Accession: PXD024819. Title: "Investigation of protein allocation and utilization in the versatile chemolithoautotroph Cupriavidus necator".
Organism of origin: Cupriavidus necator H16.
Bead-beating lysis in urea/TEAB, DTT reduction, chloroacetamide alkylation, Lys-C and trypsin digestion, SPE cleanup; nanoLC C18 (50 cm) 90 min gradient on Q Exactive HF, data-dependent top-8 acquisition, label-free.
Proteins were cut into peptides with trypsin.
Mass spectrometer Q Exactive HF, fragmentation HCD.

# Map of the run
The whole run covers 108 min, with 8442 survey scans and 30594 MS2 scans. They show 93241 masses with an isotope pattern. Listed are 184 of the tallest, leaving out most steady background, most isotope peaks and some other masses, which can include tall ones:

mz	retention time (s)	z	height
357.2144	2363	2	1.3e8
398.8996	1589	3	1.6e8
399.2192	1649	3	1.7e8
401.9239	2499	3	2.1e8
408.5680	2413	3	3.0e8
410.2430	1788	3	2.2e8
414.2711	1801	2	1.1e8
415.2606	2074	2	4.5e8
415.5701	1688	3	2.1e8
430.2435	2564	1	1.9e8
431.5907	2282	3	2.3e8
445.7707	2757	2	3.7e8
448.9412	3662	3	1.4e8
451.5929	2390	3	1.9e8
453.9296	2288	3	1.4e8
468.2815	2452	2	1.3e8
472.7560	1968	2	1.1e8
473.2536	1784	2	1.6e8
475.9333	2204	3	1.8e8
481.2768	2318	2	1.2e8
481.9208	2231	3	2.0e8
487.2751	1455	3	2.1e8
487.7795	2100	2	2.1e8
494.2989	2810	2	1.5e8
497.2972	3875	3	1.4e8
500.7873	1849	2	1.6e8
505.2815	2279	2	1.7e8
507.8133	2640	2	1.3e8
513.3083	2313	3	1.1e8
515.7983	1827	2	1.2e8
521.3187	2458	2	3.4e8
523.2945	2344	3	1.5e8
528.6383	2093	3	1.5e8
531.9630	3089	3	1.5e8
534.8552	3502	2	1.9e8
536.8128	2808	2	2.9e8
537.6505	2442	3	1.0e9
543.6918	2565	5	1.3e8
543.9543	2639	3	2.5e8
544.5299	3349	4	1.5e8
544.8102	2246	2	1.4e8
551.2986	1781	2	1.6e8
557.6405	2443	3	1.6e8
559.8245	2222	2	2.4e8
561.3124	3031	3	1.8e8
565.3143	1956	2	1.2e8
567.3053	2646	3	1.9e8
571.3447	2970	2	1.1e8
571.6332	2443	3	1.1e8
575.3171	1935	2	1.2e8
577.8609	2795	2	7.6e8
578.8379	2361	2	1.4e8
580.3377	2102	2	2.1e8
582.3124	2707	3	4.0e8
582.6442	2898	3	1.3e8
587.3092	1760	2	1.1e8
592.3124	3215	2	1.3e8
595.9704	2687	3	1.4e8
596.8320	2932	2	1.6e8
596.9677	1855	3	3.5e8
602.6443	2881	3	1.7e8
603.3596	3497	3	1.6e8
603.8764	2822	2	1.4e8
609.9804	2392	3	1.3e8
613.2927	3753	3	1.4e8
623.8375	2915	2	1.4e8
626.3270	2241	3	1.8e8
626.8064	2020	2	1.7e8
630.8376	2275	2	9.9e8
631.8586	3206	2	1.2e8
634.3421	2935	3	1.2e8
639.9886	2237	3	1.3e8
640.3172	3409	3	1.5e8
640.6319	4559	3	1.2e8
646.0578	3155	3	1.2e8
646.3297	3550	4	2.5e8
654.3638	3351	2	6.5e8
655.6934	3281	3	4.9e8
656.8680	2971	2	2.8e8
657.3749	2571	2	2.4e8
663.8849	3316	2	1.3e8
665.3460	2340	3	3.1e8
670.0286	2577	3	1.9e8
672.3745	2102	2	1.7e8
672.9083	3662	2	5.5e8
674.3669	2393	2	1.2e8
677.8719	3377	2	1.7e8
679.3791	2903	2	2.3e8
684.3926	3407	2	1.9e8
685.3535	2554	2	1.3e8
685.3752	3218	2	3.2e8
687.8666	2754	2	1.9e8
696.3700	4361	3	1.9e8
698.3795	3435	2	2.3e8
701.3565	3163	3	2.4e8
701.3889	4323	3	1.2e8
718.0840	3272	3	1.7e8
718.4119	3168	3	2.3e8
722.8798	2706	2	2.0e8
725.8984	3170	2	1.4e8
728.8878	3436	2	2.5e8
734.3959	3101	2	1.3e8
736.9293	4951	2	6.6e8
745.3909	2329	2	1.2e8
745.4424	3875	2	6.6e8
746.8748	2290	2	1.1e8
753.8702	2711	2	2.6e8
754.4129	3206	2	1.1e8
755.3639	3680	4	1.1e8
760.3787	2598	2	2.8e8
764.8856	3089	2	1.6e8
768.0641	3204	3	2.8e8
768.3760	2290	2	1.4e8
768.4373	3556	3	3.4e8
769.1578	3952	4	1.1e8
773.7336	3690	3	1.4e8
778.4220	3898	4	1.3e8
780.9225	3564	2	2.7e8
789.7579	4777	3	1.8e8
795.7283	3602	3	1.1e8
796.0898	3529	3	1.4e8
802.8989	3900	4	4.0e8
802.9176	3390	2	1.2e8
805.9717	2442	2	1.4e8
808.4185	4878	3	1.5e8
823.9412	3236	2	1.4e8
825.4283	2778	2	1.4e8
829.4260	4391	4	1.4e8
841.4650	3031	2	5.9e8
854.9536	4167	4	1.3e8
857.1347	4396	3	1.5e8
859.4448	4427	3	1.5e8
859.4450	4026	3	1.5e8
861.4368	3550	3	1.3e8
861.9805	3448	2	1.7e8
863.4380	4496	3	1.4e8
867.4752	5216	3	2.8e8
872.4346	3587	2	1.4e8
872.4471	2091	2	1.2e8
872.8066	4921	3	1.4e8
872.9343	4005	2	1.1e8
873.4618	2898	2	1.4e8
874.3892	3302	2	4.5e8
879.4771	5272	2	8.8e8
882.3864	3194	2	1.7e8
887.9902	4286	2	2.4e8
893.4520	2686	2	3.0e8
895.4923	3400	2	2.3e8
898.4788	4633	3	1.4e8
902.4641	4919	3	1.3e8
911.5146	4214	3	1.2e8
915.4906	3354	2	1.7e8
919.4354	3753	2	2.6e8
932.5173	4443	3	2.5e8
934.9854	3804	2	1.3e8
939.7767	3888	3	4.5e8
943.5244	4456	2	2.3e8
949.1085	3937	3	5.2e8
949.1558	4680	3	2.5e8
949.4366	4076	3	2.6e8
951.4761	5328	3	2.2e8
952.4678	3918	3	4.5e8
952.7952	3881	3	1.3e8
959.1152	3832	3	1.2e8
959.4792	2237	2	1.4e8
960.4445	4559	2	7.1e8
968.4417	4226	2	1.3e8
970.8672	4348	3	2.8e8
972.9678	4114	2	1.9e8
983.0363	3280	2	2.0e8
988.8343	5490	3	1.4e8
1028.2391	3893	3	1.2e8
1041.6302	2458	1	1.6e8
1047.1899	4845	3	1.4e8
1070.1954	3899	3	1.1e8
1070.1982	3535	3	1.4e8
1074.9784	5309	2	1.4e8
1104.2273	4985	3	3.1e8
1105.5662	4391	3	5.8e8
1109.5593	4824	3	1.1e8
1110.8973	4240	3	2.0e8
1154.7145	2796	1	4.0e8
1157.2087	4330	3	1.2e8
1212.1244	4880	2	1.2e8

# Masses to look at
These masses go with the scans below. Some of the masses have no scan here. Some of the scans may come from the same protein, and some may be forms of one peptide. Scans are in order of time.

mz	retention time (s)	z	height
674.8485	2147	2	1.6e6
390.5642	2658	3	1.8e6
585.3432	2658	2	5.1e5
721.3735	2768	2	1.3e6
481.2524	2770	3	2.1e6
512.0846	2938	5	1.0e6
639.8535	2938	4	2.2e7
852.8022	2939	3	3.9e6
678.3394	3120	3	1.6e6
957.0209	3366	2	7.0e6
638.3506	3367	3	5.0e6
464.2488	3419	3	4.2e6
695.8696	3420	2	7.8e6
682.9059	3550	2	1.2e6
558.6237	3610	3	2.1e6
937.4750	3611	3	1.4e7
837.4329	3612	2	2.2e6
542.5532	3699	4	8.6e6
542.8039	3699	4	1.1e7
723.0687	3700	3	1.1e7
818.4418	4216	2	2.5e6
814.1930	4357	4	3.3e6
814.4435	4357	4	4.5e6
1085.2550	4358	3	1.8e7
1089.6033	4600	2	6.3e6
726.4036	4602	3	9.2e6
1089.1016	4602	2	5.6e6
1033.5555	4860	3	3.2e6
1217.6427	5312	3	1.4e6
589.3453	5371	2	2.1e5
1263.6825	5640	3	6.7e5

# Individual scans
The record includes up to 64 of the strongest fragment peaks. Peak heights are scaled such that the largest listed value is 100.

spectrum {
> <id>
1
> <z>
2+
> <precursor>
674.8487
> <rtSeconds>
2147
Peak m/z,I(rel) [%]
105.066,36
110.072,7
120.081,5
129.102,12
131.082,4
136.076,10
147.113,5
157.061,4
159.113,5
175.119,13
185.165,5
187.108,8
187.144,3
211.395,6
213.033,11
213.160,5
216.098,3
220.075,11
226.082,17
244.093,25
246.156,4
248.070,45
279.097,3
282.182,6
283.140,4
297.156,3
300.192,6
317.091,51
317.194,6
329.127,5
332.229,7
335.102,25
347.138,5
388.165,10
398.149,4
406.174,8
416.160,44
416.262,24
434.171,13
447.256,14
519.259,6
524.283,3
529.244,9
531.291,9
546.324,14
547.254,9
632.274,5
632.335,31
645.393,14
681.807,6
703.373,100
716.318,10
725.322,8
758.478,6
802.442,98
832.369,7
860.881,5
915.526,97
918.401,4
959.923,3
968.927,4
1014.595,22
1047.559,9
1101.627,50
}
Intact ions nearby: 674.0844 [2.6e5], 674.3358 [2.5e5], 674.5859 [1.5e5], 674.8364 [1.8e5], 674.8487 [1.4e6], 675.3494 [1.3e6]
ID: SC(cam)SVLVATDVAAR
Posterior probability: 0.99
Annotation: internal SV-CO = 159.11; y1 = 175.12; internal VL-CO = 185.17; internal SV = 187.11; internal VL = 213.16; a2 = 220.08; y2 = 246.16; b2 = 248.07; internal SVL-H2O = 282.18; internal SVL = 300.19; b3-H2O = 317.09; y3 = 317.19; internal C(cam)SV-H2O = 329.13; b3 = 335.10; internal C(cam)SV = 347.14; a4 = 406.17; b4-H2O = 416.16; y4 = 416.26; b4 = 434.17; a5 = 519.26; b5-H2O = 529.24; y5 = 531.29; b5 = 547.25; y6 = 632.34; y7 = 703.37; y8 = 802.44; y9 = 915.53; y10 = 1014.60; y11 = 1101.63

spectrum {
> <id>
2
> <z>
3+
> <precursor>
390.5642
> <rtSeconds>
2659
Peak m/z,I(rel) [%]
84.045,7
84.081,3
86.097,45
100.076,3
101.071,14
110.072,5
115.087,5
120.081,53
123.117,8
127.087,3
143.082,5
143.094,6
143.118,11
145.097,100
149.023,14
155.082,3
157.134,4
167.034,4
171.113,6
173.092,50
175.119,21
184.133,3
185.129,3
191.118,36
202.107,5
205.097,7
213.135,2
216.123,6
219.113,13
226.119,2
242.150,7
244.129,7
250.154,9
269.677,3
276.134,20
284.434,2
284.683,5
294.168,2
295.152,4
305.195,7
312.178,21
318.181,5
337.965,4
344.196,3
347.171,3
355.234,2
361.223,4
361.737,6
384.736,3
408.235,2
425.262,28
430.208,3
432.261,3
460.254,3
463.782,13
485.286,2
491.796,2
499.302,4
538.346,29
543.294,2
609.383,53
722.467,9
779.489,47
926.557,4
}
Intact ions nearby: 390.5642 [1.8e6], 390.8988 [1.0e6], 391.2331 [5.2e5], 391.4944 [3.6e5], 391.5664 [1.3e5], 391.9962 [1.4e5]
ID: TAAFGLALLHR
Posterior probability: 0.99
Annotation: L/I immonium = 86.10; H immonium = 110.07; internal AA-CO = 115.09; F immonium = 120.08; internal AA = 143.08; internal GL-CO = 143.12; a2 = 145.10; b2-H2O = 155.08; internal LA-CO = 157.13; internal GL = 171.11; b2 = 173.09; y1 = 175.12; internal LA = 185.13; internal AF-CO = 191.12; internal FG = 205.10; y3++ = 213.14; internal AF = 219.11; b3-H2O = 226.12; internal GLA = 242.15; b3 = 244.13; y4++ = 269.68; internal AFG = 276.13; y2-H2O = 294.17; y2-NH3 = 295.15; y5++ = 305.20; y2 = 312.18; internal FGL = 318.18; internal AAFG = 347.17; internal GLAL = 355.23; y6++ = 361.74; y3-NH3 = 408.24; y3 = 425.26; b5-H2O = 430.21; y8++ = 463.78; y9++ = 499.30; y4 = 538.35; b6-H2O = 543.29; y5 = 609.38; y6 = 722.47; y7 = 779.49; y8 = 926.56

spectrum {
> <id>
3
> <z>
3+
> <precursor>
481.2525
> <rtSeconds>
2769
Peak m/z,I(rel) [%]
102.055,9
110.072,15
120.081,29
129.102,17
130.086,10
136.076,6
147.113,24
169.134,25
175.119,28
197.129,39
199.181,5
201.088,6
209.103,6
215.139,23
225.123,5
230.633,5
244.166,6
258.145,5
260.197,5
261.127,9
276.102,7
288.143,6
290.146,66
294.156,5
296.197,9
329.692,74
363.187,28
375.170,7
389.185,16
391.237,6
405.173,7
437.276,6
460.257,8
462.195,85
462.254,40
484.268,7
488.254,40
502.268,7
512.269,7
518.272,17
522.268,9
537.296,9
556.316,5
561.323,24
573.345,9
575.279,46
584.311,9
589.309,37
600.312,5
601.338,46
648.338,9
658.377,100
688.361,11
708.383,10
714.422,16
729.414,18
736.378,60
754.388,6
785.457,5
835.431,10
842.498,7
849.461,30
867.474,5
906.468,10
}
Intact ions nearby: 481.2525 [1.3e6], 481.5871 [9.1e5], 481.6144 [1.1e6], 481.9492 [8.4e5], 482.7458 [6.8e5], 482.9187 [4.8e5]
ID: ELGVHAFLLGDDR
Posterior probability: 0.99
Annotation: a1 = 102.06; H immonium = 110.07; F immonium = 120.08; y1 = 175.12; internal HA = 209.10; a2 = 215.14; b2-H2O = 225.12; y5++ = 288.14; y2 = 290.15; internal GVH = 294.16; y3 = 405.17; y4 = 462.20; b5-H2O = 518.27; y9++ = 522.27; y5 = 575.28; b6-H2O = 589.31; y11++ = 600.31; y12-NH3++ = 648.34; y6 = 688.36; b7-H2O = 736.38; b7 = 754.39; y7 = 835.43; b8-H2O = 849.46; b8 = 867.47; y8 = 906.47
Looks chimeric with: LM(ox)QVLLAPVVSEK, 3+, precursor 481.61. Ions: y1 = 147.11; b2 = 261.13; y3 = 363.19; b3 = 389.19; y4 = 462.25; b4 = 488.25; y5 = 561.32; b5 = 601.34; y6 = 658.38; b6 = 714.42; y7 = 729.41; b7 = 785.46; y8 = 842.50

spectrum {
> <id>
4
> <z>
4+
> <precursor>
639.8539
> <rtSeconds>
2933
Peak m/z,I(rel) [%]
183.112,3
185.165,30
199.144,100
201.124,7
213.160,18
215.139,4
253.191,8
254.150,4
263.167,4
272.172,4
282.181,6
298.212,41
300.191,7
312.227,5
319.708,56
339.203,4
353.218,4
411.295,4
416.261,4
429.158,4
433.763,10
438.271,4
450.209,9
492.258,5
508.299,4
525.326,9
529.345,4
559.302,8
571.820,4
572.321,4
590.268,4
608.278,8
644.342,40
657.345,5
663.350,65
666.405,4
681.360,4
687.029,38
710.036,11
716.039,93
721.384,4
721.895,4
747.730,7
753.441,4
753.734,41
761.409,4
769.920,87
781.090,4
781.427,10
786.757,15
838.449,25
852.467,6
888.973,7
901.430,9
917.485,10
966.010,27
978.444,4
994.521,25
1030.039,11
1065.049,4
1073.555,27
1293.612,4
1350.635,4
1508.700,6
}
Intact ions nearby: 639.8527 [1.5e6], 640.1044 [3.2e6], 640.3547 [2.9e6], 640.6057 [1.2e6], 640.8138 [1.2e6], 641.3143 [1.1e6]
ID: VVVLSAGPGTHPIGEFEIDLPRPR
Posterior probability: 0.99
Annotation: internal LS-H2O = 183.11; internal VL-CO = 185.17; b2 = 199.14; internal LS = 201.12; internal VL = 213.16; y4++ = 263.17; y2 = 272.17; internal VLS-H2O = 282.18; b3 = 298.21; internal VLS = 300.19; internal VVL = 312.23; y5++ = 319.71; b4 = 411.30; y7++ = 433.76; y4-NH3 = 508.30; y4 = 525.33; y14+++ = 559.30; y9++ = 571.82; y9++ iso1 = 572.32; y17+++ = 644.34; y18+++ = 663.35; y19+++ = 687.03; y20+++ = 716.04; y6 = 753.44; y21+++ = 753.73; y13-NH3++ = 761.41; y13++ = 769.92; b16++ = 781.43; y22+++ = 786.76; y14++ = 838.45; y15++ = 888.97; y16++ = 917.49; y17++ = 966.01; y18++ = 994.52; y19++ = 1030.04; y20++ = 1073.56

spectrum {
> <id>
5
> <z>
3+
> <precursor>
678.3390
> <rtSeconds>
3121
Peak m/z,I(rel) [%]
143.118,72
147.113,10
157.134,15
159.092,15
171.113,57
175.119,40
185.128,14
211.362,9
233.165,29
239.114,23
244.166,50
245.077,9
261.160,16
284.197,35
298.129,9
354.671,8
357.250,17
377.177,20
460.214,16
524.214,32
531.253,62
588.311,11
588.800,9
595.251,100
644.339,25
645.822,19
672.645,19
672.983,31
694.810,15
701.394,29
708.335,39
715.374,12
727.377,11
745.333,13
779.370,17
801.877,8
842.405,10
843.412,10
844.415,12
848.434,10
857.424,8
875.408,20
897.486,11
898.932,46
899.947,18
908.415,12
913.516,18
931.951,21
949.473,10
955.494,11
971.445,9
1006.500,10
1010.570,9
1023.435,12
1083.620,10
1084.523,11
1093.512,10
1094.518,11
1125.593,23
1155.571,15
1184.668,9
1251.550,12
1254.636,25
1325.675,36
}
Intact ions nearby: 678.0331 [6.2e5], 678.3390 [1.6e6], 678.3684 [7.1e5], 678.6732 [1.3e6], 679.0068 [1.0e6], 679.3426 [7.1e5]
ID: AVLFITHDLDEAIAM(ox)SDR
Posterior probability: 0.99
Annotation: a2 = 143.12; internal AI-CO = 157.13; b2 = 171.11; y1 = 175.12; internal AI = 185.13; internal LF-CO = 233.17; internal TH = 239.11; internal DE = 245.08; internal LF = 261.16; b3 = 284.20; y5++ = 298.13; y6++ = 354.67; y3 = 377.18; y4-CH4SO = 460.21; y4 = 524.21; y5-CH4SO = 531.25; y5 = 595.25; y6-CH4SO = 644.34; y12++ = 694.81; y6 = 708.34; y7-CH4SO = 715.37; y13++ = 745.33; y7 = 779.37; y14++ = 801.88; y15-CH4SO++ = 843.41; y8-CH4SO = 844.42; y15++ = 875.41; b8 = 897.49; y16-CH4SO++ = 899.95; y8 = 908.42; y16++ = 931.95; b9 = 1010.57; y9 = 1023.44; b10 = 1125.59; y11 = 1251.55; b11 = 1254.64; b12 = 1325.68

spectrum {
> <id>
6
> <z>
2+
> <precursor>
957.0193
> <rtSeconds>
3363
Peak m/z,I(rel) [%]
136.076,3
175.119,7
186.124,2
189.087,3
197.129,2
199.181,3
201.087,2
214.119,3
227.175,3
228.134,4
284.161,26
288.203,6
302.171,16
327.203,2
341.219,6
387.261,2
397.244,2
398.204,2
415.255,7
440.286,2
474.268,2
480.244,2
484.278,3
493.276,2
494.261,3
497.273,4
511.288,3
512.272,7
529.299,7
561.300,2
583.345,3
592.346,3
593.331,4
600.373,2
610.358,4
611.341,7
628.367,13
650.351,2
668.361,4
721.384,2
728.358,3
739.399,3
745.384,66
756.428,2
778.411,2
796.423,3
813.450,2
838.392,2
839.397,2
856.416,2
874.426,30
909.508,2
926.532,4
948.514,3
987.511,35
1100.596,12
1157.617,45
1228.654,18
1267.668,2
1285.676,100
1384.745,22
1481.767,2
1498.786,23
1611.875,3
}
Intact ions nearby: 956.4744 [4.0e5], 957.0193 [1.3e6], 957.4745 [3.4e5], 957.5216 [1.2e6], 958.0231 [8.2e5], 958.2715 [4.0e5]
ID: STLLNVGAGLLEPSSGEIR
Posterior probability: 0.99
Annotation: y1 = 175.12; internal NV-CO = 186.12; b2 = 189.09; internal LL-CO = 199.18; internal NV = 214.12; internal LL = 227.18; internal LN = 228.13; b3-H2O = 284.16; y2 = 288.20; b3 = 302.17; internal LNV = 327.20; internal LLN = 341.22; a4 = 387.26; b4-H2O = 397.24; b4 = 415.26; internal LLNV = 440.29; y4 = 474.27; y9++ = 494.26; b5-H2O = 511.29; b5-NH3 = 512.27; b5 = 529.30; y5 = 561.30; a6 = 600.37; b6-H2O = 610.36; b6-NH3 = 611.34; b6 = 628.37; b7-NH3 = 668.36; y7-NH3 = 728.36; b8-NH3 = 739.40; y7 = 745.38; b8 = 756.43; b9-NH3 = 796.42; b9 = 813.45; y8-H2O = 856.42; y8 = 874.43; b10-NH3 = 909.51; b10 = 926.53; parent-NH3++ = 948.51; y9 = 987.51; y10 = 1100.60; y11 = 1157.62; y12 = 1228.65; y13-H2O = 1267.67; y13 = 1285.68; y14 = 1384.75; y15-NH3 = 1481.77; y15 = 1498.79; y16 = 1611.88

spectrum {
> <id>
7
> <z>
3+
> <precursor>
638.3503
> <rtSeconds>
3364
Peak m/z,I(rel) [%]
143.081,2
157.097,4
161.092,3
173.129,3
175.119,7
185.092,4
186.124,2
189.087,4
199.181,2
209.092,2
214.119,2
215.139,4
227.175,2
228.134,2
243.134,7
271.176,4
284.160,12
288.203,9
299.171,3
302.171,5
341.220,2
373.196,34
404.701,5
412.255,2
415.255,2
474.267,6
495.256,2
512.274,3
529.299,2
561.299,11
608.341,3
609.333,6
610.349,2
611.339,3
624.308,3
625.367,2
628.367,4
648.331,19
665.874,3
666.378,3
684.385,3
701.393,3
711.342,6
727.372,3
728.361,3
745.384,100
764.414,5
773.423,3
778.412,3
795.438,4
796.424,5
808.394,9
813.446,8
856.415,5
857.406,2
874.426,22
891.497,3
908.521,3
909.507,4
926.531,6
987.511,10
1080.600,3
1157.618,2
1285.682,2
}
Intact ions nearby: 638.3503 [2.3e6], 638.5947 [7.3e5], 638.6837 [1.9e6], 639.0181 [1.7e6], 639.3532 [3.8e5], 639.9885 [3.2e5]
Same neutral mass as scan 6, in a different charge state and at about the same time. The peaks in common include that scan's y2, y4, y5, y7, y8, y9, y11 and y13.
ID: STLLNVGAGLLEPSSGEIR
Posterior probability: 0.99
Annotation: internal VG = 157.10; a2 = 161.09; y1 = 175.12; internal PS = 185.09; internal NV-CO = 186.12; b2 = 189.09; internal LL-CO = 199.18; internal NV = 214.12; internal TL = 215.14; internal LL = 227.18; internal LN = 228.13; internal LE = 243.13; y2-NH3 = 271.18; b3-H2O = 284.16; y2 = 288.20; internal GAGL = 299.17; b3 = 302.17; internal LLN = 341.22; y7++ = 373.20; b4 = 415.26; y4 = 474.27; b5-NH3 = 512.27; b5 = 529.30; y5 = 561.30; b6-NH3 = 611.34; b6 = 628.37; y6 = 648.33; y7-H2O = 727.37; y7-NH3 = 728.36; y7 = 745.38; b9-H2O = 795.44; b9-NH3 = 796.42; b9 = 813.45; y8-H2O = 856.42; y8-NH3 = 857.41; y8 = 874.43; b10-H2O = 908.52; b10-NH3 = 909.51; b10 = 926.53; y9 = 987.51; y11 = 1157.62; y13 = 1285.68

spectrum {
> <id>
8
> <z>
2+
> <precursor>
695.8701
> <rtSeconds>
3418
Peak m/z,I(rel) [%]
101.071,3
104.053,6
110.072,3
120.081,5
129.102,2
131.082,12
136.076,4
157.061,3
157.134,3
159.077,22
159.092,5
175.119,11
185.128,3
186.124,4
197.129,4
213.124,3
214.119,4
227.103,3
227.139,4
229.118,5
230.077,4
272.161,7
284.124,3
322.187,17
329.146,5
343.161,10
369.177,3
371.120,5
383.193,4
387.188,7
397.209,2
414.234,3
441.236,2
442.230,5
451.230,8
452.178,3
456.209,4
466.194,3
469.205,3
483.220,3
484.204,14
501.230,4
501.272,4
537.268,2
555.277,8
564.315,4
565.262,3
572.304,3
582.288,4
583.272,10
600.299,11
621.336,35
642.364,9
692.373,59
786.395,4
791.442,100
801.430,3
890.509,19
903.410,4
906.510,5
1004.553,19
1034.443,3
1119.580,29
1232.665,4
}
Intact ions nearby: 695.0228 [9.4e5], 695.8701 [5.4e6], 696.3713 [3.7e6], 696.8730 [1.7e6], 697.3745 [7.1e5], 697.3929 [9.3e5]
ID: SALDNVVAGLEFR
Posterior probability: 0.99
Annotation: F immonium = 120.08; a2 = 131.08; internal AL-CO = 157.13; b2 = 159.08; y1 = 175.12; internal AL = 185.13; internal NV-CO = 186.12; internal NV = 214.12; internal LD = 229.12; internal DN = 230.08; b3 = 272.16; y2 = 322.19; internal DNV = 329.15; internal LDN = 343.16; b4-H2O = 369.18; b4 = 387.19; internal LDNV = 442.23; y3 = 451.23; b5-H2O = 483.22; b5-NH3 = 484.20; b5 = 501.23; y4 = 564.32; a6 = 572.30; b6-H2O = 582.29; b6-NH3 = 583.27; b6 = 600.30; y5 = 621.34; y6 = 692.37; y7 = 791.44; y8 = 890.51; y9 = 1004.55; y10 = 1119.58; y11 = 1232.67

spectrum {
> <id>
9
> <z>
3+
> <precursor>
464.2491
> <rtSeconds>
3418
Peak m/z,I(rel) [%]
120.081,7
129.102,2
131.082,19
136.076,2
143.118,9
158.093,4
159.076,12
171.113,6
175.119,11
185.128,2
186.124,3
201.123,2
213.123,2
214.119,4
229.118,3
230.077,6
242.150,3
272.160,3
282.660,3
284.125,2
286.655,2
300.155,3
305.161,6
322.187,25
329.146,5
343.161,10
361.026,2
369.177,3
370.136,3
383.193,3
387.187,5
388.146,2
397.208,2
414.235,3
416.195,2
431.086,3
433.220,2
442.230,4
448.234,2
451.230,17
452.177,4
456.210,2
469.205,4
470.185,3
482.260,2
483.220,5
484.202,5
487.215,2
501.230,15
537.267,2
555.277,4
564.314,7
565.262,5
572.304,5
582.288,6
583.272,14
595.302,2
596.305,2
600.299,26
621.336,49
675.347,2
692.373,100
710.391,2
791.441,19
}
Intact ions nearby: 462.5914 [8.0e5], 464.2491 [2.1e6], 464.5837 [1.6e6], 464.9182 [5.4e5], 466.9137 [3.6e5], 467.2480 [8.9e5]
The same neutral mass as scan 8, in a different charge state and at about the same time. Recurring here: that scan's b6, y1, y2, y3, y4, y5, y6 and y7.
ID: SALDNVVAGLEFR
Posterior probability: 0.99
Annotation: F immonium = 120.08; a2 = 131.08; internal VA-CO = 143.12; y1-NH3 = 158.09; b2 = 159.08; internal VA = 171.11; y1 = 175.12; internal AL = 185.13; internal NV-CO = 186.12; internal LD-CO = 201.12; internal NV = 214.12; internal LD = 229.12; internal DN = 230.08; internal AGL = 242.15; b3 = 272.16; y4++ = 282.66; internal ALD = 300.16; y2-NH3 = 305.16; y2 = 322.19; internal DNV = 329.15; internal LDN = 343.16; b4-H2O = 369.18; b4 = 387.19; y3-H2O = 433.22; internal LDNV = 442.23; y3 = 451.23; b5-H2O = 483.22; b5-NH3 = 484.20; b5 = 501.23; y4 = 564.31; a6 = 572.30; b6-H2O = 582.29; b6-NH3 = 583.27; b6 = 600.30; y5 = 621.34; y6-NH3 = 675.35; y6 = 692.37; y7 = 791.44

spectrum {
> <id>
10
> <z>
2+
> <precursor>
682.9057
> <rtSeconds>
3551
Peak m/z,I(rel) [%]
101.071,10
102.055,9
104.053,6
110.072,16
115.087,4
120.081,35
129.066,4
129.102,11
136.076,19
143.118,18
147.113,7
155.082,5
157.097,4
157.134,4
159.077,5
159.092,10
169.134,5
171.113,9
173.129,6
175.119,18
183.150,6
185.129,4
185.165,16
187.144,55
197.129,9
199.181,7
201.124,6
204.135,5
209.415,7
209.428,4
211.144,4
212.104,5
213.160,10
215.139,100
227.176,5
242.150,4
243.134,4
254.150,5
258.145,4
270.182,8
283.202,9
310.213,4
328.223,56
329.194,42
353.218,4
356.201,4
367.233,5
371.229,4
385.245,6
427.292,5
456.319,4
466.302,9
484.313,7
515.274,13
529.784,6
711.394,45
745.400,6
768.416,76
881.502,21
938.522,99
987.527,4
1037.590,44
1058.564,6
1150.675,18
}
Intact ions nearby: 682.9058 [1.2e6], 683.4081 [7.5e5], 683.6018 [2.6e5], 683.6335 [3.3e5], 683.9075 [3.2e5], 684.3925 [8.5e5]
ID: TLLVGLGPVWPGR
Posterior probability: 0.99
Annotation: internal VG-CO = 129.10; internal GL-CO = 143.12; internal GP = 155.08; internal VG = 157.10; W immonium = 159.09; internal GL = 171.11; y1 = 175.12; internal LV-CO = 185.17; a2 = 187.14; b2-H2O = 197.13; internal LL-CO = 199.18; internal LV = 213.16; b2 = 215.14; internal LL = 227.18; internal GPV = 254.15; internal LVG = 270.18; b3-H2O = 310.21; b3 = 328.22; y3 = 329.19; y6++ = 356.20; internal LGPV = 367.23; b4 = 427.29; a5 = 456.32; b5-H2O = 466.30; b5 = 484.31; y4 = 515.27; y6 = 711.39; y7 = 768.42; y8 = 881.50; y9 = 938.52; y10 = 1037.59; y11 = 1150.68

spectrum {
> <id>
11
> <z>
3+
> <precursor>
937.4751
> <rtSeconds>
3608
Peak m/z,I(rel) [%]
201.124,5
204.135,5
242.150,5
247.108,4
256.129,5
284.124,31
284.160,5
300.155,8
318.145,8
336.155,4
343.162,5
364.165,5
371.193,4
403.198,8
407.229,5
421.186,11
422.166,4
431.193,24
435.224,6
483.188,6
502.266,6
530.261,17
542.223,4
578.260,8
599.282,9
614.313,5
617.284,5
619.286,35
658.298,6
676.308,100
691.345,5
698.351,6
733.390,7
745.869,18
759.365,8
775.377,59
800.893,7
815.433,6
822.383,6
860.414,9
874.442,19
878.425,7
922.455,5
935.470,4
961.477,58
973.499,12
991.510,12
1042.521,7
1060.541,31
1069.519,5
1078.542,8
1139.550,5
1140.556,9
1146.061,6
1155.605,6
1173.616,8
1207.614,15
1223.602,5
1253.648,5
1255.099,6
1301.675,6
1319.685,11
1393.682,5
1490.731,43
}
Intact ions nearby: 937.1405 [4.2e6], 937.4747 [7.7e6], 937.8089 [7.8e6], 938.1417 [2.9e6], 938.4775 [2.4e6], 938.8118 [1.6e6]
ID: YTAVQDVTLSIQPGEFVSVVGPTGC(cam)GK selected as M+1
Posterior probability: 0.99
Annotation: internal VT = 201.12; y2 = 204.14; internal IQ = 242.15; b2-H2O = 247.11; internal GPT = 256.13; internal PGE = 284.12; b3-H2O = 318.15; b3 = 336.16; internal VQD = 343.16; y3 = 364.17; a4 = 407.23; y4 = 421.19; internal PGEF = 431.19; b4 = 435.22; internal PGEFV = 530.26; y6 = 619.29; y7-H2O = 658.30; y7 = 676.31; y15++ = 745.87; b7-H2O = 759.37; y8 = 775.38; y16-H2O++ = 800.89; b8-H2O = 860.41; y9 = 874.44; b8 = 878.43; y10 = 961.48; b9-H2O = 973.50; b9 = 991.51; y11 = 1060.54; b10 = 1078.54; b11-H2O = 1173.62; y12 = 1207.61; b12-H2O = 1301.68; b12 = 1319.69; y14 = 1393.68; y15 = 1490.73

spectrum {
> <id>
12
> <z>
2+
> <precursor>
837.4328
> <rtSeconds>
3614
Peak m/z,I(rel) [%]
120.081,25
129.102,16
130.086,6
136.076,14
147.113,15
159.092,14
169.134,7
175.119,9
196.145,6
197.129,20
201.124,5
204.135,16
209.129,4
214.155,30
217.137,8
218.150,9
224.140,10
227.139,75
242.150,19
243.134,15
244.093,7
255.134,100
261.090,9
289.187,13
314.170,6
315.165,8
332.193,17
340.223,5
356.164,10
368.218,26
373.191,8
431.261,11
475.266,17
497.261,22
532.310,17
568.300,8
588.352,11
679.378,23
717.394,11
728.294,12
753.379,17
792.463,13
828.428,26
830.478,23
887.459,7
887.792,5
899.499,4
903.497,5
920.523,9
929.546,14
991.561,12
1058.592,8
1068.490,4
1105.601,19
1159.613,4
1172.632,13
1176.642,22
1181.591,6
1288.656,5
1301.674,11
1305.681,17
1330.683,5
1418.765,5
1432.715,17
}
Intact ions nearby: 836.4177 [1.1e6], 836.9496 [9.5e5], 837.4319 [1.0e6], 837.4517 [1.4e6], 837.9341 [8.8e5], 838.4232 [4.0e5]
ID: QLMENEVLELWAAK
Posterior probability: 0.99
Annotation: y1-H2O = 129.10; y1-NH3 = 130.09; y1 = 147.11; W immonium = 159.09; y2-NH3 = 201.12; a2 = 214.16; y2 = 218.15; b2-H2O = 224.14; b2 = 242.15; y3 = 289.19; b3-NH3 = 356.16; b3 = 373.19; y4 = 475.27; y5 = 588.35; y6 = 717.39; b6-NH3 = 728.29; parent-H2O++ = 828.43; y7 = 830.48; y8 = 929.55; y9 = 1058.59; y10 = 1172.63; b10-H2O = 1181.59; y11 = 1301.67; y12 = 1432.72

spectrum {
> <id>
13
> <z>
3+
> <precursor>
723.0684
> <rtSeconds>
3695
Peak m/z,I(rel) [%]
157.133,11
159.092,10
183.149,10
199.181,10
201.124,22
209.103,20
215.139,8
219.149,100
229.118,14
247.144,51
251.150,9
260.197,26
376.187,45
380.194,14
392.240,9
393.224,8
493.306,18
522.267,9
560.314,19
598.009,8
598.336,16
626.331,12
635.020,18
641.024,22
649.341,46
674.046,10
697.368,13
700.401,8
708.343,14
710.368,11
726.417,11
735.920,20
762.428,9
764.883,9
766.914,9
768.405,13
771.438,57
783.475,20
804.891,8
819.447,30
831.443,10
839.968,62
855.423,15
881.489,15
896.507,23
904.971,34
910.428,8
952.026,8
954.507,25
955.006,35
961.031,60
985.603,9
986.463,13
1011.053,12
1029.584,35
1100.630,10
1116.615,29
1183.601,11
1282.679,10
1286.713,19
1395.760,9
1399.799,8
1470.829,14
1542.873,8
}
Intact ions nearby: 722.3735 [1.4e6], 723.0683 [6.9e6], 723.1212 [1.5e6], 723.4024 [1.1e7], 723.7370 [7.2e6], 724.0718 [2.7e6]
ID: FVELHAAIWDVLREEVLK
Posterior probability: 0.99
Annotation: W immonium = 159.09; internal VE-CO = 201.12; internal HA = 209.10; a2 = 219.15; internal VE = 229.12; b2 = 247.14; internal LH = 251.15; y2 = 260.20; b3 = 376.19; internal ELH = 380.19; internal LHAA = 393.22; y8++ = 493.31; y15+++ = 598.01; a5 = 598.34; b5 = 626.33; y16+++ = 641.02; y17+++ = 674.05; b6 = 697.37; y11++ = 700.40; y12++ = 735.92; y13-H2O++ = 762.43; b7 = 768.41; y13++ = 771.44; b14-H2O++ = 831.44; y14++ = 839.97; b8 = 881.49; y15++ = 896.51; b15++ = 904.97; y16-H2O++ = 952.03; b16++ = 954.51; b16++ iso1 = 955.01; y16++ = 961.03; y8 = 985.60; b17++ = 1011.05; y9 = 1100.63; y10 = 1286.71; y11 = 1399.80; y12 = 1470.83

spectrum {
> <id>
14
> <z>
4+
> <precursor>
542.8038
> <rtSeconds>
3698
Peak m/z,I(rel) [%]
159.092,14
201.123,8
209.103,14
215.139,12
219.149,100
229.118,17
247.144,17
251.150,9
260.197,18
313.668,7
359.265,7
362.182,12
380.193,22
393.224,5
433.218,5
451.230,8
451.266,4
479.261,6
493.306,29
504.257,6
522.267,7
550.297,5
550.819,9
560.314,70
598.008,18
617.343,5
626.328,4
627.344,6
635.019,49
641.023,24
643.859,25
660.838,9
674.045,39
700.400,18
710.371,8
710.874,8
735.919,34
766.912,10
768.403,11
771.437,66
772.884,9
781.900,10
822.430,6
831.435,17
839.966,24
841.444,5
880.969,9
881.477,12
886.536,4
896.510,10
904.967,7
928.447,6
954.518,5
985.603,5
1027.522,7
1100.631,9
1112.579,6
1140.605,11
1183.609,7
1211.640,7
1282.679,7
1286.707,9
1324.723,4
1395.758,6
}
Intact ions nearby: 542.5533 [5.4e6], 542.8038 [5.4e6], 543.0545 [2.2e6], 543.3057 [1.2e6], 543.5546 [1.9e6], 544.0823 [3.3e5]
ID: FVELHAAIWDVLREEVLK selected as M+1
Posterior probability: 0.99
Annotation: W immonium = 159.09; internal VE-CO = 201.12; internal HA = 209.10; a2 = 219.15; internal VE = 229.12; b2 = 247.14; internal LH = 251.15; y2 = 260.20; b5++ = 313.67; y3 = 359.27; internal ELH-H2O = 362.18; internal ELH = 380.19; internal LHAA = 393.22; internal ELHA = 451.23; internal VELH = 479.26; y8++ = 493.31; y9++ = 550.82; y14+++ = 560.31; y15+++ = 598.01; b5 = 626.33; y16+++ = 641.02; y10++ = 643.86; y17+++ = 674.05; y11++ = 700.40; y12++ = 735.92; b7 = 768.40; y13++ = 771.44; y14++ = 839.97; y7 = 886.54; y15++ = 896.51; b15++ = 904.97; y8 = 985.60; y9 = 1100.63; y10 = 1286.71

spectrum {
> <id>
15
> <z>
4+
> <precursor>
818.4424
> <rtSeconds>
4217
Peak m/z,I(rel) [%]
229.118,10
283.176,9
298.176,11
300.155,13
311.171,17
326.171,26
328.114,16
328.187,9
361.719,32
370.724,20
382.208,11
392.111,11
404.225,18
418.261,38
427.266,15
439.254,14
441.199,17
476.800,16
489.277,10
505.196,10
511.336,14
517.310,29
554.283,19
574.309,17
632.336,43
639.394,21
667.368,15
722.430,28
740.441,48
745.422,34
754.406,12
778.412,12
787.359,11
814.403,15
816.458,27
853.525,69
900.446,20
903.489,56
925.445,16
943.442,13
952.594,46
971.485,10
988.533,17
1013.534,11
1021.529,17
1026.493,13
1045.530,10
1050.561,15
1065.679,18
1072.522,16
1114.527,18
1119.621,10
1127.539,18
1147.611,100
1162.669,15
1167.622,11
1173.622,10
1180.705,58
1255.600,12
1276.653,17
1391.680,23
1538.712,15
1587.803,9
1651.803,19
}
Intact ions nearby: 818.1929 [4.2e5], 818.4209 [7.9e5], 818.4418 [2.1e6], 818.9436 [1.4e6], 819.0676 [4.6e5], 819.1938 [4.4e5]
ID: RVALAQTLVLDPDIILM(ox)DEPFSALDIQTR selected as M+1
Posterior probability: 0.99
Annotation: internal LD = 229.12; internal ALD = 300.16; internal LDP = 326.17; internal DPD = 328.11; internal VLD = 328.19; b7-H2O++ = 361.72; b7++ = 370.72; internal M(ox)DE = 392.11; y3 = 404.23; b8-H2O++ = 418.26; b8++ = 427.27; internal PDII = 439.25; internal LDPD = 441.20; b9++ = 476.80; internal LM(ox)DE = 505.20; b5 = 511.34; y4 = 517.31; y10++ = 574.31; y5 = 632.34; b6 = 639.39; b7-H2O = 722.43; b7 = 740.44; y6 = 745.42; y7 = 816.46; b8 = 853.53; y8 = 903.49; b9 = 952.59; y18-CH4SO++ = 1013.53; y18++ = 1045.53; y9 = 1050.56; b10 = 1065.68; y10 = 1147.61; b11 = 1180.71; y11 = 1276.65; y12 = 1391.68; y13 = 1538.71; y14-CH4SO = 1587.80; y14 = 1651.80

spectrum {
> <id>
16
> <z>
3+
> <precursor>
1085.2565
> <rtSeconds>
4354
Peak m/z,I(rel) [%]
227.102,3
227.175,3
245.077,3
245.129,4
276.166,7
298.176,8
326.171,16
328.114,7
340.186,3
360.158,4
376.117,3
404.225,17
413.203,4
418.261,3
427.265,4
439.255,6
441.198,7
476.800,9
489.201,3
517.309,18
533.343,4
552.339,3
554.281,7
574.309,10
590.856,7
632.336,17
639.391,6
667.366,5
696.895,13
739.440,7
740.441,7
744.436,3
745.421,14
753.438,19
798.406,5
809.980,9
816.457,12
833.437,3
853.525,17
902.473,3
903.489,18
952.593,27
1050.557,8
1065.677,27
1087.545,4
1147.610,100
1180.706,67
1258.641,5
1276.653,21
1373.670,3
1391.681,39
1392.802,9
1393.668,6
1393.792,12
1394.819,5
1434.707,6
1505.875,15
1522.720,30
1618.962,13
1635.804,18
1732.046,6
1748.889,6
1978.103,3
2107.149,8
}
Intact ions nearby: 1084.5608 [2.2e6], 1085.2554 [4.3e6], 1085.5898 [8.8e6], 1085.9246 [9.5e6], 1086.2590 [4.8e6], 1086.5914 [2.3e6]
ID: RVALAQTLVLDPDIILMDEPFSALDIQTR
Posterior probability: 0.99
Annotation: internal EP = 227.10; internal II = 227.18; internal DE = 245.08; internal PF = 245.13; y2 = 276.17; internal LDP = 326.17; internal DPD = 328.11; internal LMD = 360.16; internal MDE = 376.12; y3 = 404.23; b8-H2O++ = 418.26; b8++ = 427.27; internal PDII = 439.26; internal LDPD = 441.20; b9++ = 476.80; internal LMDE = 489.20; y4 = 517.31; b10++ = 533.34; internal PDIIL = 552.34; y10++ = 574.31; b11++ = 590.86; y5 = 632.34; b6 = 639.39; b13++ = 696.90; b7 = 740.44; b14-H2O++ = 744.44; y6 = 745.42; b14++ = 753.44; b15++ = 809.98; y7 = 816.46; b8 = 853.53; y8 = 903.49; b9 = 952.59; y9 = 1050.56; b10 = 1065.68; y10 = 1147.61; b11 = 1180.71; y11-H2O = 1258.64; y11 = 1276.65; y12-H2O = 1373.67; y12 = 1391.68; b14 = 1505.88; y13 = 1522.72; b15 = 1618.96; y14 = 1635.80; b16 = 1732.05; y15 = 1748.89; b18 = 1978.10; b19 = 2107.15

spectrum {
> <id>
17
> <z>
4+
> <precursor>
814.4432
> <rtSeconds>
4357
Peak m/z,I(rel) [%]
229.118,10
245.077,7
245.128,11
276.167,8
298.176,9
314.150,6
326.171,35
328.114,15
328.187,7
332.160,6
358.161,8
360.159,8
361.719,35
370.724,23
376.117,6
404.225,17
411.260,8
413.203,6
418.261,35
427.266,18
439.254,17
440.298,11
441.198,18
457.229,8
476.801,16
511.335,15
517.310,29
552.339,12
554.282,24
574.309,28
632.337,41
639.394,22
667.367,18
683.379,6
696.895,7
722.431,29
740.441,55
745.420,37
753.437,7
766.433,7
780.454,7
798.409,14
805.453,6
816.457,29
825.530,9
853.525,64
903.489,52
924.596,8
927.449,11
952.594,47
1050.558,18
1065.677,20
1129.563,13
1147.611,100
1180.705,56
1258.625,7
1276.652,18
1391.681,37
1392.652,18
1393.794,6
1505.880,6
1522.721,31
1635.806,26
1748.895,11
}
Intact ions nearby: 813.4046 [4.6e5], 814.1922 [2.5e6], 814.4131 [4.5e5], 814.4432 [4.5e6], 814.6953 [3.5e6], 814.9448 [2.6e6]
ID: RVALAQTLVLDPDIILMDEPFSALDIQTR selected as M+1
Posterior probability: 0.99
Annotation: internal LD = 229.12; internal DE = 245.08; internal PF = 245.13; y2 = 276.17; internal PFS-H2O = 314.15; internal LDP = 326.17; internal DPD = 328.11; internal VLD = 328.19; internal PFS = 332.16; internal LMD = 360.16; b7-H2O++ = 361.72; b7++ = 370.72; internal MDE = 376.12; y3 = 404.23; b8-H2O++ = 418.26; b8++ = 427.27; internal PDII = 439.25; b4 = 440.30; internal LDPD = 441.20; b9++ = 476.80; b5 = 511.34; y4 = 517.31; internal PDIIL = 552.34; y10++ = 574.31; y5 = 632.34; b6 = 639.39; internal PDIILM = 683.38; b13++ = 696.90; b7-H2O = 722.43; b7 = 740.44; y6 = 745.42; b14++ = 753.44; y7 = 816.46; a8 = 825.53; b8 = 853.53; y8 = 903.49; a9 = 924.60; b9 = 952.59; y9 = 1050.56; b10 = 1065.68; y10 = 1147.61; b11 = 1180.71; y11 = 1276.65; y12 = 1391.68; b14 = 1505.88; y13 = 1522.72; y14 = 1635.81; y15 = 1748.90

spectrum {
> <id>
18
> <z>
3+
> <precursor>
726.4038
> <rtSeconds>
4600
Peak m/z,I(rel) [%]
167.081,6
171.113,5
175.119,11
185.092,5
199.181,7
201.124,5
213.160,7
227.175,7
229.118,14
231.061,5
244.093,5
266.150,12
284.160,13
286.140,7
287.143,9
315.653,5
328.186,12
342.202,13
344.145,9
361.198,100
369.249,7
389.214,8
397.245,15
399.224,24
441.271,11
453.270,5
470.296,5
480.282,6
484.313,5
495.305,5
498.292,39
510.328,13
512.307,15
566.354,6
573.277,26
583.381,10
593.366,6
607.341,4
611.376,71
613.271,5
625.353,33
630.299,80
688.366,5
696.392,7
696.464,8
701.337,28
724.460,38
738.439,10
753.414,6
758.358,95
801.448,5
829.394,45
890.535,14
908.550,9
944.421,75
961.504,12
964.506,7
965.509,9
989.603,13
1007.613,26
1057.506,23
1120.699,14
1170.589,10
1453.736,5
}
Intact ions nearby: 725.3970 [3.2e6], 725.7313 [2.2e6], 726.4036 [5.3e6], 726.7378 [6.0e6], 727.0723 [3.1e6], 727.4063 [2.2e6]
ID: IGIDLVIPSVLLDAGAGPDWR
Posterior probability: 0.99
Annotation: internal PS-H2O = 167.08; b2 = 171.11; y1 = 175.12; internal PS = 185.09; internal LL-CO = 199.18; internal ID-CO = 201.12; internal LV = 213.16; internal LL = 227.18; internal ID = 229.12; internal DAG = 244.09; internal PSV-H2O = 266.15; internal PSV = 284.16; internal GID = 286.14; y4++ = 287.14; y5++ = 315.65; internal DLV = 328.19; internal IDL = 342.20; y2 = 361.20; internal VIPS = 397.25; b4 = 399.22; internal IDLV = 441.27; a5 = 484.31; internal PSVLL = 510.33; b5 = 512.31; y4 = 573.28; a6 = 583.38; b6-H2O = 593.37; b6 = 611.38; y5-NH3 = 613.27; internal PSVLLD = 625.35; y5 = 630.30; a7 = 696.46; y6 = 701.34; b7 = 724.46; y7 = 758.36; y8 = 829.39; b9-H2O = 890.54; b9 = 908.55; y9 = 944.42; b10-H2O = 989.60; b10 = 1007.61; y10 = 1057.51; b11 = 1120.70; y11 = 1170.59; y14 = 1453.74

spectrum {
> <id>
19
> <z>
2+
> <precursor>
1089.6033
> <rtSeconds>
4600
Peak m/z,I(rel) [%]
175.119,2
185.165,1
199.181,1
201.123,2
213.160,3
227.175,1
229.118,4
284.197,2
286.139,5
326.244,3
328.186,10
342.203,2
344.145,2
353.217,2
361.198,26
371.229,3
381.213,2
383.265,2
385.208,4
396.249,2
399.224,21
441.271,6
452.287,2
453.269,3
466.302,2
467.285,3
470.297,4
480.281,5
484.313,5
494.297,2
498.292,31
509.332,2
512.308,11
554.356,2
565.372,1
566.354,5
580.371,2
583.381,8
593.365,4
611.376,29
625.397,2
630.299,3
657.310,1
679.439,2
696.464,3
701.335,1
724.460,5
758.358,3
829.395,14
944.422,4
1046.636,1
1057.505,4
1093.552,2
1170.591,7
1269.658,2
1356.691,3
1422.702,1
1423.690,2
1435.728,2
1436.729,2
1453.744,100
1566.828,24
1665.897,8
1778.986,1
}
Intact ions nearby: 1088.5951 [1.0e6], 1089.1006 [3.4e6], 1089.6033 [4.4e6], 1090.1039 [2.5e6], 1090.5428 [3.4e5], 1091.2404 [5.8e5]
ID: IGIDLVIPSVLLDAGAGPDWR selected as M+1
Posterior probability: 0.99
Annotation: y1 = 175.12; internal LV-CO = 185.17; internal LL-CO = 199.18; internal ID-CO = 201.12; internal LV = 213.16; internal LL = 227.18; internal ID = 229.12; b3 = 284.20; internal GID = 286.14; internal LVI = 326.24; internal DLV = 328.19; internal IDL = 342.20; y2 = 361.20; a4 = 371.23; b4-H2O = 381.21; b4 = 399.22; internal IDLV = 441.27; a5 = 484.31; b5-H2O = 494.30; b5 = 512.31; a6 = 583.38; b6-H2O = 593.37; b6 = 611.38; y5 = 630.30; a7 = 696.46; y6 = 701.34; b7 = 724.46; y7 = 758.36; y8 = 829.40; y9 = 944.42; y10 = 1057.51; y11 = 1170.59; y12 = 1269.66; y13 = 1356.69; y14-H2O = 1435.73; y14-NH3 = 1436.73; y14 = 1453.74; y15 = 1566.83; y16 = 1665.90; y17 = 1778.99

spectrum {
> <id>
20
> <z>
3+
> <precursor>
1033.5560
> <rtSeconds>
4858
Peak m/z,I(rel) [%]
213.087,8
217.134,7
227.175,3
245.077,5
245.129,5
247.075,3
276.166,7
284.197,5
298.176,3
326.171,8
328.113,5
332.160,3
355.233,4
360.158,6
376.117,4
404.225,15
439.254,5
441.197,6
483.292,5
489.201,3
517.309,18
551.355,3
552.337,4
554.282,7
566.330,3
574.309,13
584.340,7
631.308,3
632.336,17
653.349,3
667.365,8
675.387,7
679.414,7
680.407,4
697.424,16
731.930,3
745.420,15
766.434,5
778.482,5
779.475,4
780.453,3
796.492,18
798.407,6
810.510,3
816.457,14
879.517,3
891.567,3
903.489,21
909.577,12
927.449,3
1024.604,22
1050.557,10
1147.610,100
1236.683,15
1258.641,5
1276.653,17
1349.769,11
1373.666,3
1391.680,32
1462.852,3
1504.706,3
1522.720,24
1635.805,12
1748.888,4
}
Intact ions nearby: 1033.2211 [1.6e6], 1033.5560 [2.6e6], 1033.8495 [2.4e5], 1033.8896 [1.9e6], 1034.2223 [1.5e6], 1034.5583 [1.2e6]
ID: VALAQTLVLDPDIILMDEPFSALDIQTR selected as M+1
Posterior probability: 0.99
Annotation: internal DP = 213.09; internal PF-CO = 217.13; internal II = 227.18; internal DE = 245.08; internal PF = 245.13; internal MD = 247.08; y2 = 276.17; b3 = 284.20; internal LDP = 326.17; internal DPD = 328.11; internal PFS = 332.16; b4 = 355.23; internal LMD = 360.16; internal MDE = 376.12; y3 = 404.23; internal PDII = 439.25; internal LDPD = 441.20; b5 = 483.29; internal LMDE = 489.20; y4 = 517.31; internal PDIIL = 552.34; b6-H2O = 566.33; y10++ = 574.31; b6 = 584.34; internal PFSALD = 631.31; y5 = 632.34; b7-H2O = 679.41; b7 = 697.42; y6 = 745.42; b8-H2O = 778.48; b8 = 796.49; y7 = 816.46; b9-H2O = 891.57; y8 = 903.49; b9 = 909.58; b10 = 1024.60; y9 = 1050.56; y10 = 1147.61; b12 = 1236.68; y11-H2O = 1258.64; y11 = 1276.65; b13 = 1349.77; y12-H2O = 1373.67; y12 = 1391.68; b14 = 1462.85; y13-H2O = 1504.71; y13 = 1522.72; y14 = 1635.81; y15 = 1748.89

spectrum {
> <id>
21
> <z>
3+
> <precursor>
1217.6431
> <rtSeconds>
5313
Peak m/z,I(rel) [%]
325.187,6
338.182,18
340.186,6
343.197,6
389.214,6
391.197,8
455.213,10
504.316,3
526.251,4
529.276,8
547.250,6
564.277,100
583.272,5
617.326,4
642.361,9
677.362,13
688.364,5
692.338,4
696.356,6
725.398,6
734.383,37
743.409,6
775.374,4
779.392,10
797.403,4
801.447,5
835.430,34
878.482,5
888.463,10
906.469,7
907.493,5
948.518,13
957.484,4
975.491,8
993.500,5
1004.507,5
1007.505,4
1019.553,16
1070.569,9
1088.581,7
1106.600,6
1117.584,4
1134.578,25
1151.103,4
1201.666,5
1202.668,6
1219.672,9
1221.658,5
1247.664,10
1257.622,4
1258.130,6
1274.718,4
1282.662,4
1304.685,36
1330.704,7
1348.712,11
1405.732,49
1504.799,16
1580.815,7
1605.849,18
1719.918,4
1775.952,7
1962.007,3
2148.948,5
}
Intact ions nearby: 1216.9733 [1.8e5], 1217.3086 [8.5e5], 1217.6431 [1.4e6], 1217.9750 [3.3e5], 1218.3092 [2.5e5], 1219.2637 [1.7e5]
ID: LTQWLTYSLLEPLEDAGLTVTGLDALTGLPEYR selected as M+2
Posterior probability: 0.99
Annotation: b3-H2O = 325.19; y2 = 338.18; internal LEP = 340.19; b3 = 343.20; internal PLED = 455.21; internal PLEDA = 526.25; b4 = 529.28; y4-NH3 = 547.25; y4 = 564.28; internal PLEDAG = 583.27; b5 = 642.36; y5 = 677.36; b6-H2O = 725.40; y6 = 734.38; b6 = 743.41; y7 = 835.43; a7 = 878.48; b7-H2O = 888.46; b7 = 906.47; y8 = 948.52; b8-H2O = 975.49; b8 = 993.50; y9 = 1019.55; b9-H2O = 1088.58; y10 = 1134.58; y22++ = 1151.10; b10-H2O = 1201.67; b10-H2O iso1 = 1202.67; b10 = 1219.67; y11 = 1247.66; y12 = 1304.69; b11-H2O = 1330.70; b11 = 1348.71; y13 = 1405.73; y14 = 1504.80; y15 = 1605.85; y17 = 1775.95; y19 = 1962.01

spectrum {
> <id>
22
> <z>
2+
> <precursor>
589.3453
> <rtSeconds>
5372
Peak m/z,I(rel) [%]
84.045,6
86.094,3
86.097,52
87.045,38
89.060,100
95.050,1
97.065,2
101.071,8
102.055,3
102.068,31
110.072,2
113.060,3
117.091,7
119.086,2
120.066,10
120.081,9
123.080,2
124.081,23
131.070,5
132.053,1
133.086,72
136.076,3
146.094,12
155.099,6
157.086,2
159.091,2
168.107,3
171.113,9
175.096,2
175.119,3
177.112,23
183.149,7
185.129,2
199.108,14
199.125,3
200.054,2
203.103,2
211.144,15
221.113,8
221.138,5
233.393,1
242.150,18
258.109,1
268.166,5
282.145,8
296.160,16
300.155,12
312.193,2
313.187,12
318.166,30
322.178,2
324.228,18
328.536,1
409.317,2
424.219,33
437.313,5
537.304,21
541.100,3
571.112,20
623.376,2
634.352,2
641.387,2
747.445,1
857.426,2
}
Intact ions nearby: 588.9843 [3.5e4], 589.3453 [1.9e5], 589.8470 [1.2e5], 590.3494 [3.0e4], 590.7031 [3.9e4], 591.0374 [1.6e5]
ID: unknown

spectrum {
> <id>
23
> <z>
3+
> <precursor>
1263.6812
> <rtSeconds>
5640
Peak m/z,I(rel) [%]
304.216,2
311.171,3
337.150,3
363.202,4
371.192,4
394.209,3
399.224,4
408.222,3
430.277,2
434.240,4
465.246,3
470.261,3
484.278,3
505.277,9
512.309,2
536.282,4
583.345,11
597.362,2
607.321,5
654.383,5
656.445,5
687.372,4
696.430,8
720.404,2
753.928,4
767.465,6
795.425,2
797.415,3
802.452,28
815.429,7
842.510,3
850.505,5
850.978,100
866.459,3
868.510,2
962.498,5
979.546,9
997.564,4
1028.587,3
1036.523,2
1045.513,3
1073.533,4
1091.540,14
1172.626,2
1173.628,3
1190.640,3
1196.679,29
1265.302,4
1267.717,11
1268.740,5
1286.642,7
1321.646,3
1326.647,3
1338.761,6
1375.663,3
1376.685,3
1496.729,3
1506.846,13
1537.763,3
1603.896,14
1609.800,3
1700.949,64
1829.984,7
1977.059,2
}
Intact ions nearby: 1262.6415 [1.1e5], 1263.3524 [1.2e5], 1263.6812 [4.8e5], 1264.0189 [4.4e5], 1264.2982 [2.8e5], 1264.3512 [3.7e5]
ID: VLDALALATEPLFSLEQFEPPPAAAPAWADLLALAR selected as M+1
Posterior probability: 0.90
Annotation: internal PAAA = 311.17; internal PPPA = 363.20; internal LEQ = 371.19; b4 = 399.22; internal PPAAA = 408.22; y4 = 430.28; internal PPPAA = 434.24; internal PPPAAA = 505.28; b5 = 512.31; b6 = 583.35; y6 = 656.45; internal PLFSLE = 687.37; b7 = 696.43; y15++ = 753.93; b8 = 767.47; y16++ = 802.45; y8 = 842.51; b9-H2O = 850.51; y17++ = 850.98; b9 = 868.51; b10-H2O = 979.55; b10 = 997.56; y9 = 1028.59; y11 = 1196.68; y12 = 1267.72; y13 = 1338.76; y15 = 1506.85; y16 = 1603.90; y17 = 1700.95; y18 = 1829.98; y19 = 1977.06

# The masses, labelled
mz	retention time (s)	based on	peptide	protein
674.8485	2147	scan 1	SC(cam)SVLVATDVAAR	dbpA
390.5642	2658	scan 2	TAAFGLALLHR	dbpA
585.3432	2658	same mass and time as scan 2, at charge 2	TAAFGLALLHR	dbpA
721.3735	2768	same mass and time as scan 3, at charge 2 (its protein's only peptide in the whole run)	ELGVHAFLLGDDR	PHG120 (rests on one peptide)
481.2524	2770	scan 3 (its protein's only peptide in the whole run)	ELGVHAFLLGDDR	PHG120 (rests on one peptide)
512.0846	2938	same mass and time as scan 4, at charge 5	VVVLSAGPGTHPIGEFEIDLPRPR	ABC transporter ATP-binding protein (Q0K944)
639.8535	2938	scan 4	VVVLSAGPGTHPIGEFEIDLPRPR	ABC transporter ATP-binding protein (Q0K944)
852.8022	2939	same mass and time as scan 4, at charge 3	VVVLSAGPGTHPIGEFEIDLPRPR	ABC transporter ATP-binding protein (Q0K944)
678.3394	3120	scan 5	AVLFITHDLDEAIAM(ox)SDR	ABC transporter ATP-binding protein (Q0K944)
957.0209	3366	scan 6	STLLNVGAGLLEPSSGEIR	ABC transporter ATP-binding protein (Q0K944)
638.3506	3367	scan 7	STLLNVGAGLLEPSSGEIR	ABC transporter ATP-binding protein (Q0K944)
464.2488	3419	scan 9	SALDNVVAGLEFR	ABC transporter ATP-binding protein (Q0K944)
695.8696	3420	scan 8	SALDNVVAGLEFR	ABC transporter ATP-binding protein (Q0K944)
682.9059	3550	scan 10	TLLVGLGPVWPGR	DUF1688 family protein (Q0K0U3)
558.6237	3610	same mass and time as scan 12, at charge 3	QLMENEVLELWAAK	ABC transporter ATP-binding protein (Q0K944)
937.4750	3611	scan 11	YTAVQDVTLSIQPGEFVSVVGPTGC(cam)GK selected as M+1	ABC transporter ATP-binding protein (Q0K944)
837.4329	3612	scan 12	QLMENEVLELWAAK	ABC transporter ATP-binding protein (Q0K944)
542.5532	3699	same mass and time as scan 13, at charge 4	FVELHAAIWDVLREEVLK	ABC transporter ATP-binding protein (Q0K944)
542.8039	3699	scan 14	FVELHAAIWDVLREEVLK selected as M+1	ABC transporter ATP-binding protein (Q0K944)
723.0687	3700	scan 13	FVELHAAIWDVLREEVLK	ABC transporter ATP-binding protein (Q0K944)
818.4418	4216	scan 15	RVALAQTLVLDPDIILM(ox)DEPFSALDIQTR selected as M+1	ABC transporter ATP-binding protein (Q0K944)
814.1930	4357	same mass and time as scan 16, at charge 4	RVALAQTLVLDPDIILMDEPFSALDIQTR	ABC transporter ATP-binding protein (Q0K944)
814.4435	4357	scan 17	RVALAQTLVLDPDIILMDEPFSALDIQTR selected as M+1	ABC transporter ATP-binding protein (Q0K944)
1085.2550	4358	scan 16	RVALAQTLVLDPDIILMDEPFSALDIQTR	ABC transporter ATP-binding protein (Q0K944)
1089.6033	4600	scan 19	IGIDLVIPSVLLDAGAGPDWR selected as M+1	DUF1688 family protein (Q0K0U3)
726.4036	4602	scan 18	IGIDLVIPSVLLDAGAGPDWR	DUF1688 family protein (Q0K0U3)
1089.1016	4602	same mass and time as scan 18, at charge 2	IGIDLVIPSVLLDAGAGPDWR	DUF1688 family protein (Q0K0U3)
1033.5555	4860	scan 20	VALAQTLVLDPDIILMDEPFSALDIQTR selected as M+1	ABC transporter ATP-binding protein (Q0K944)
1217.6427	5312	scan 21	LTQWLTYSLLEPLEDAGLTVTGLDALTGLPEYR selected as M+2	DUF1688 family protein (Q0K0U3)
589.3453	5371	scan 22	unassigned	-
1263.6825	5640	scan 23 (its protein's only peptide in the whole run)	VLDALALATEPLFSLEQFEPPPAAAPAWADLLALAR selected as M+1	uvrD1 (rests on one peptide)

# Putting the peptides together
- Scans 1 and 2: 2 peptides of ATP-dependent RNA helicase (dbpA, Q0KFL0). These scans cover residues 63-73 and 300-312 of its 469 residues.
- Scans 4, 5, 6, 7, 8, 9, 11, 12, 13, 14, 15, 16, 17 and 20: 9 peptides of ABC transporter ATP-binding protein (H16_A2382, Q0K944). These scans cover residues 25-70, 97-109, 147-189, 192-233 and 244-261 of its 270 residues.
- Scans 10, 18, 19 and 21: 3 peptides of DUF1688 family protein (H16_B1596, Q0K0U3). These scans cover residues 134-154, 272-284 and 311-343 of its 440 residues.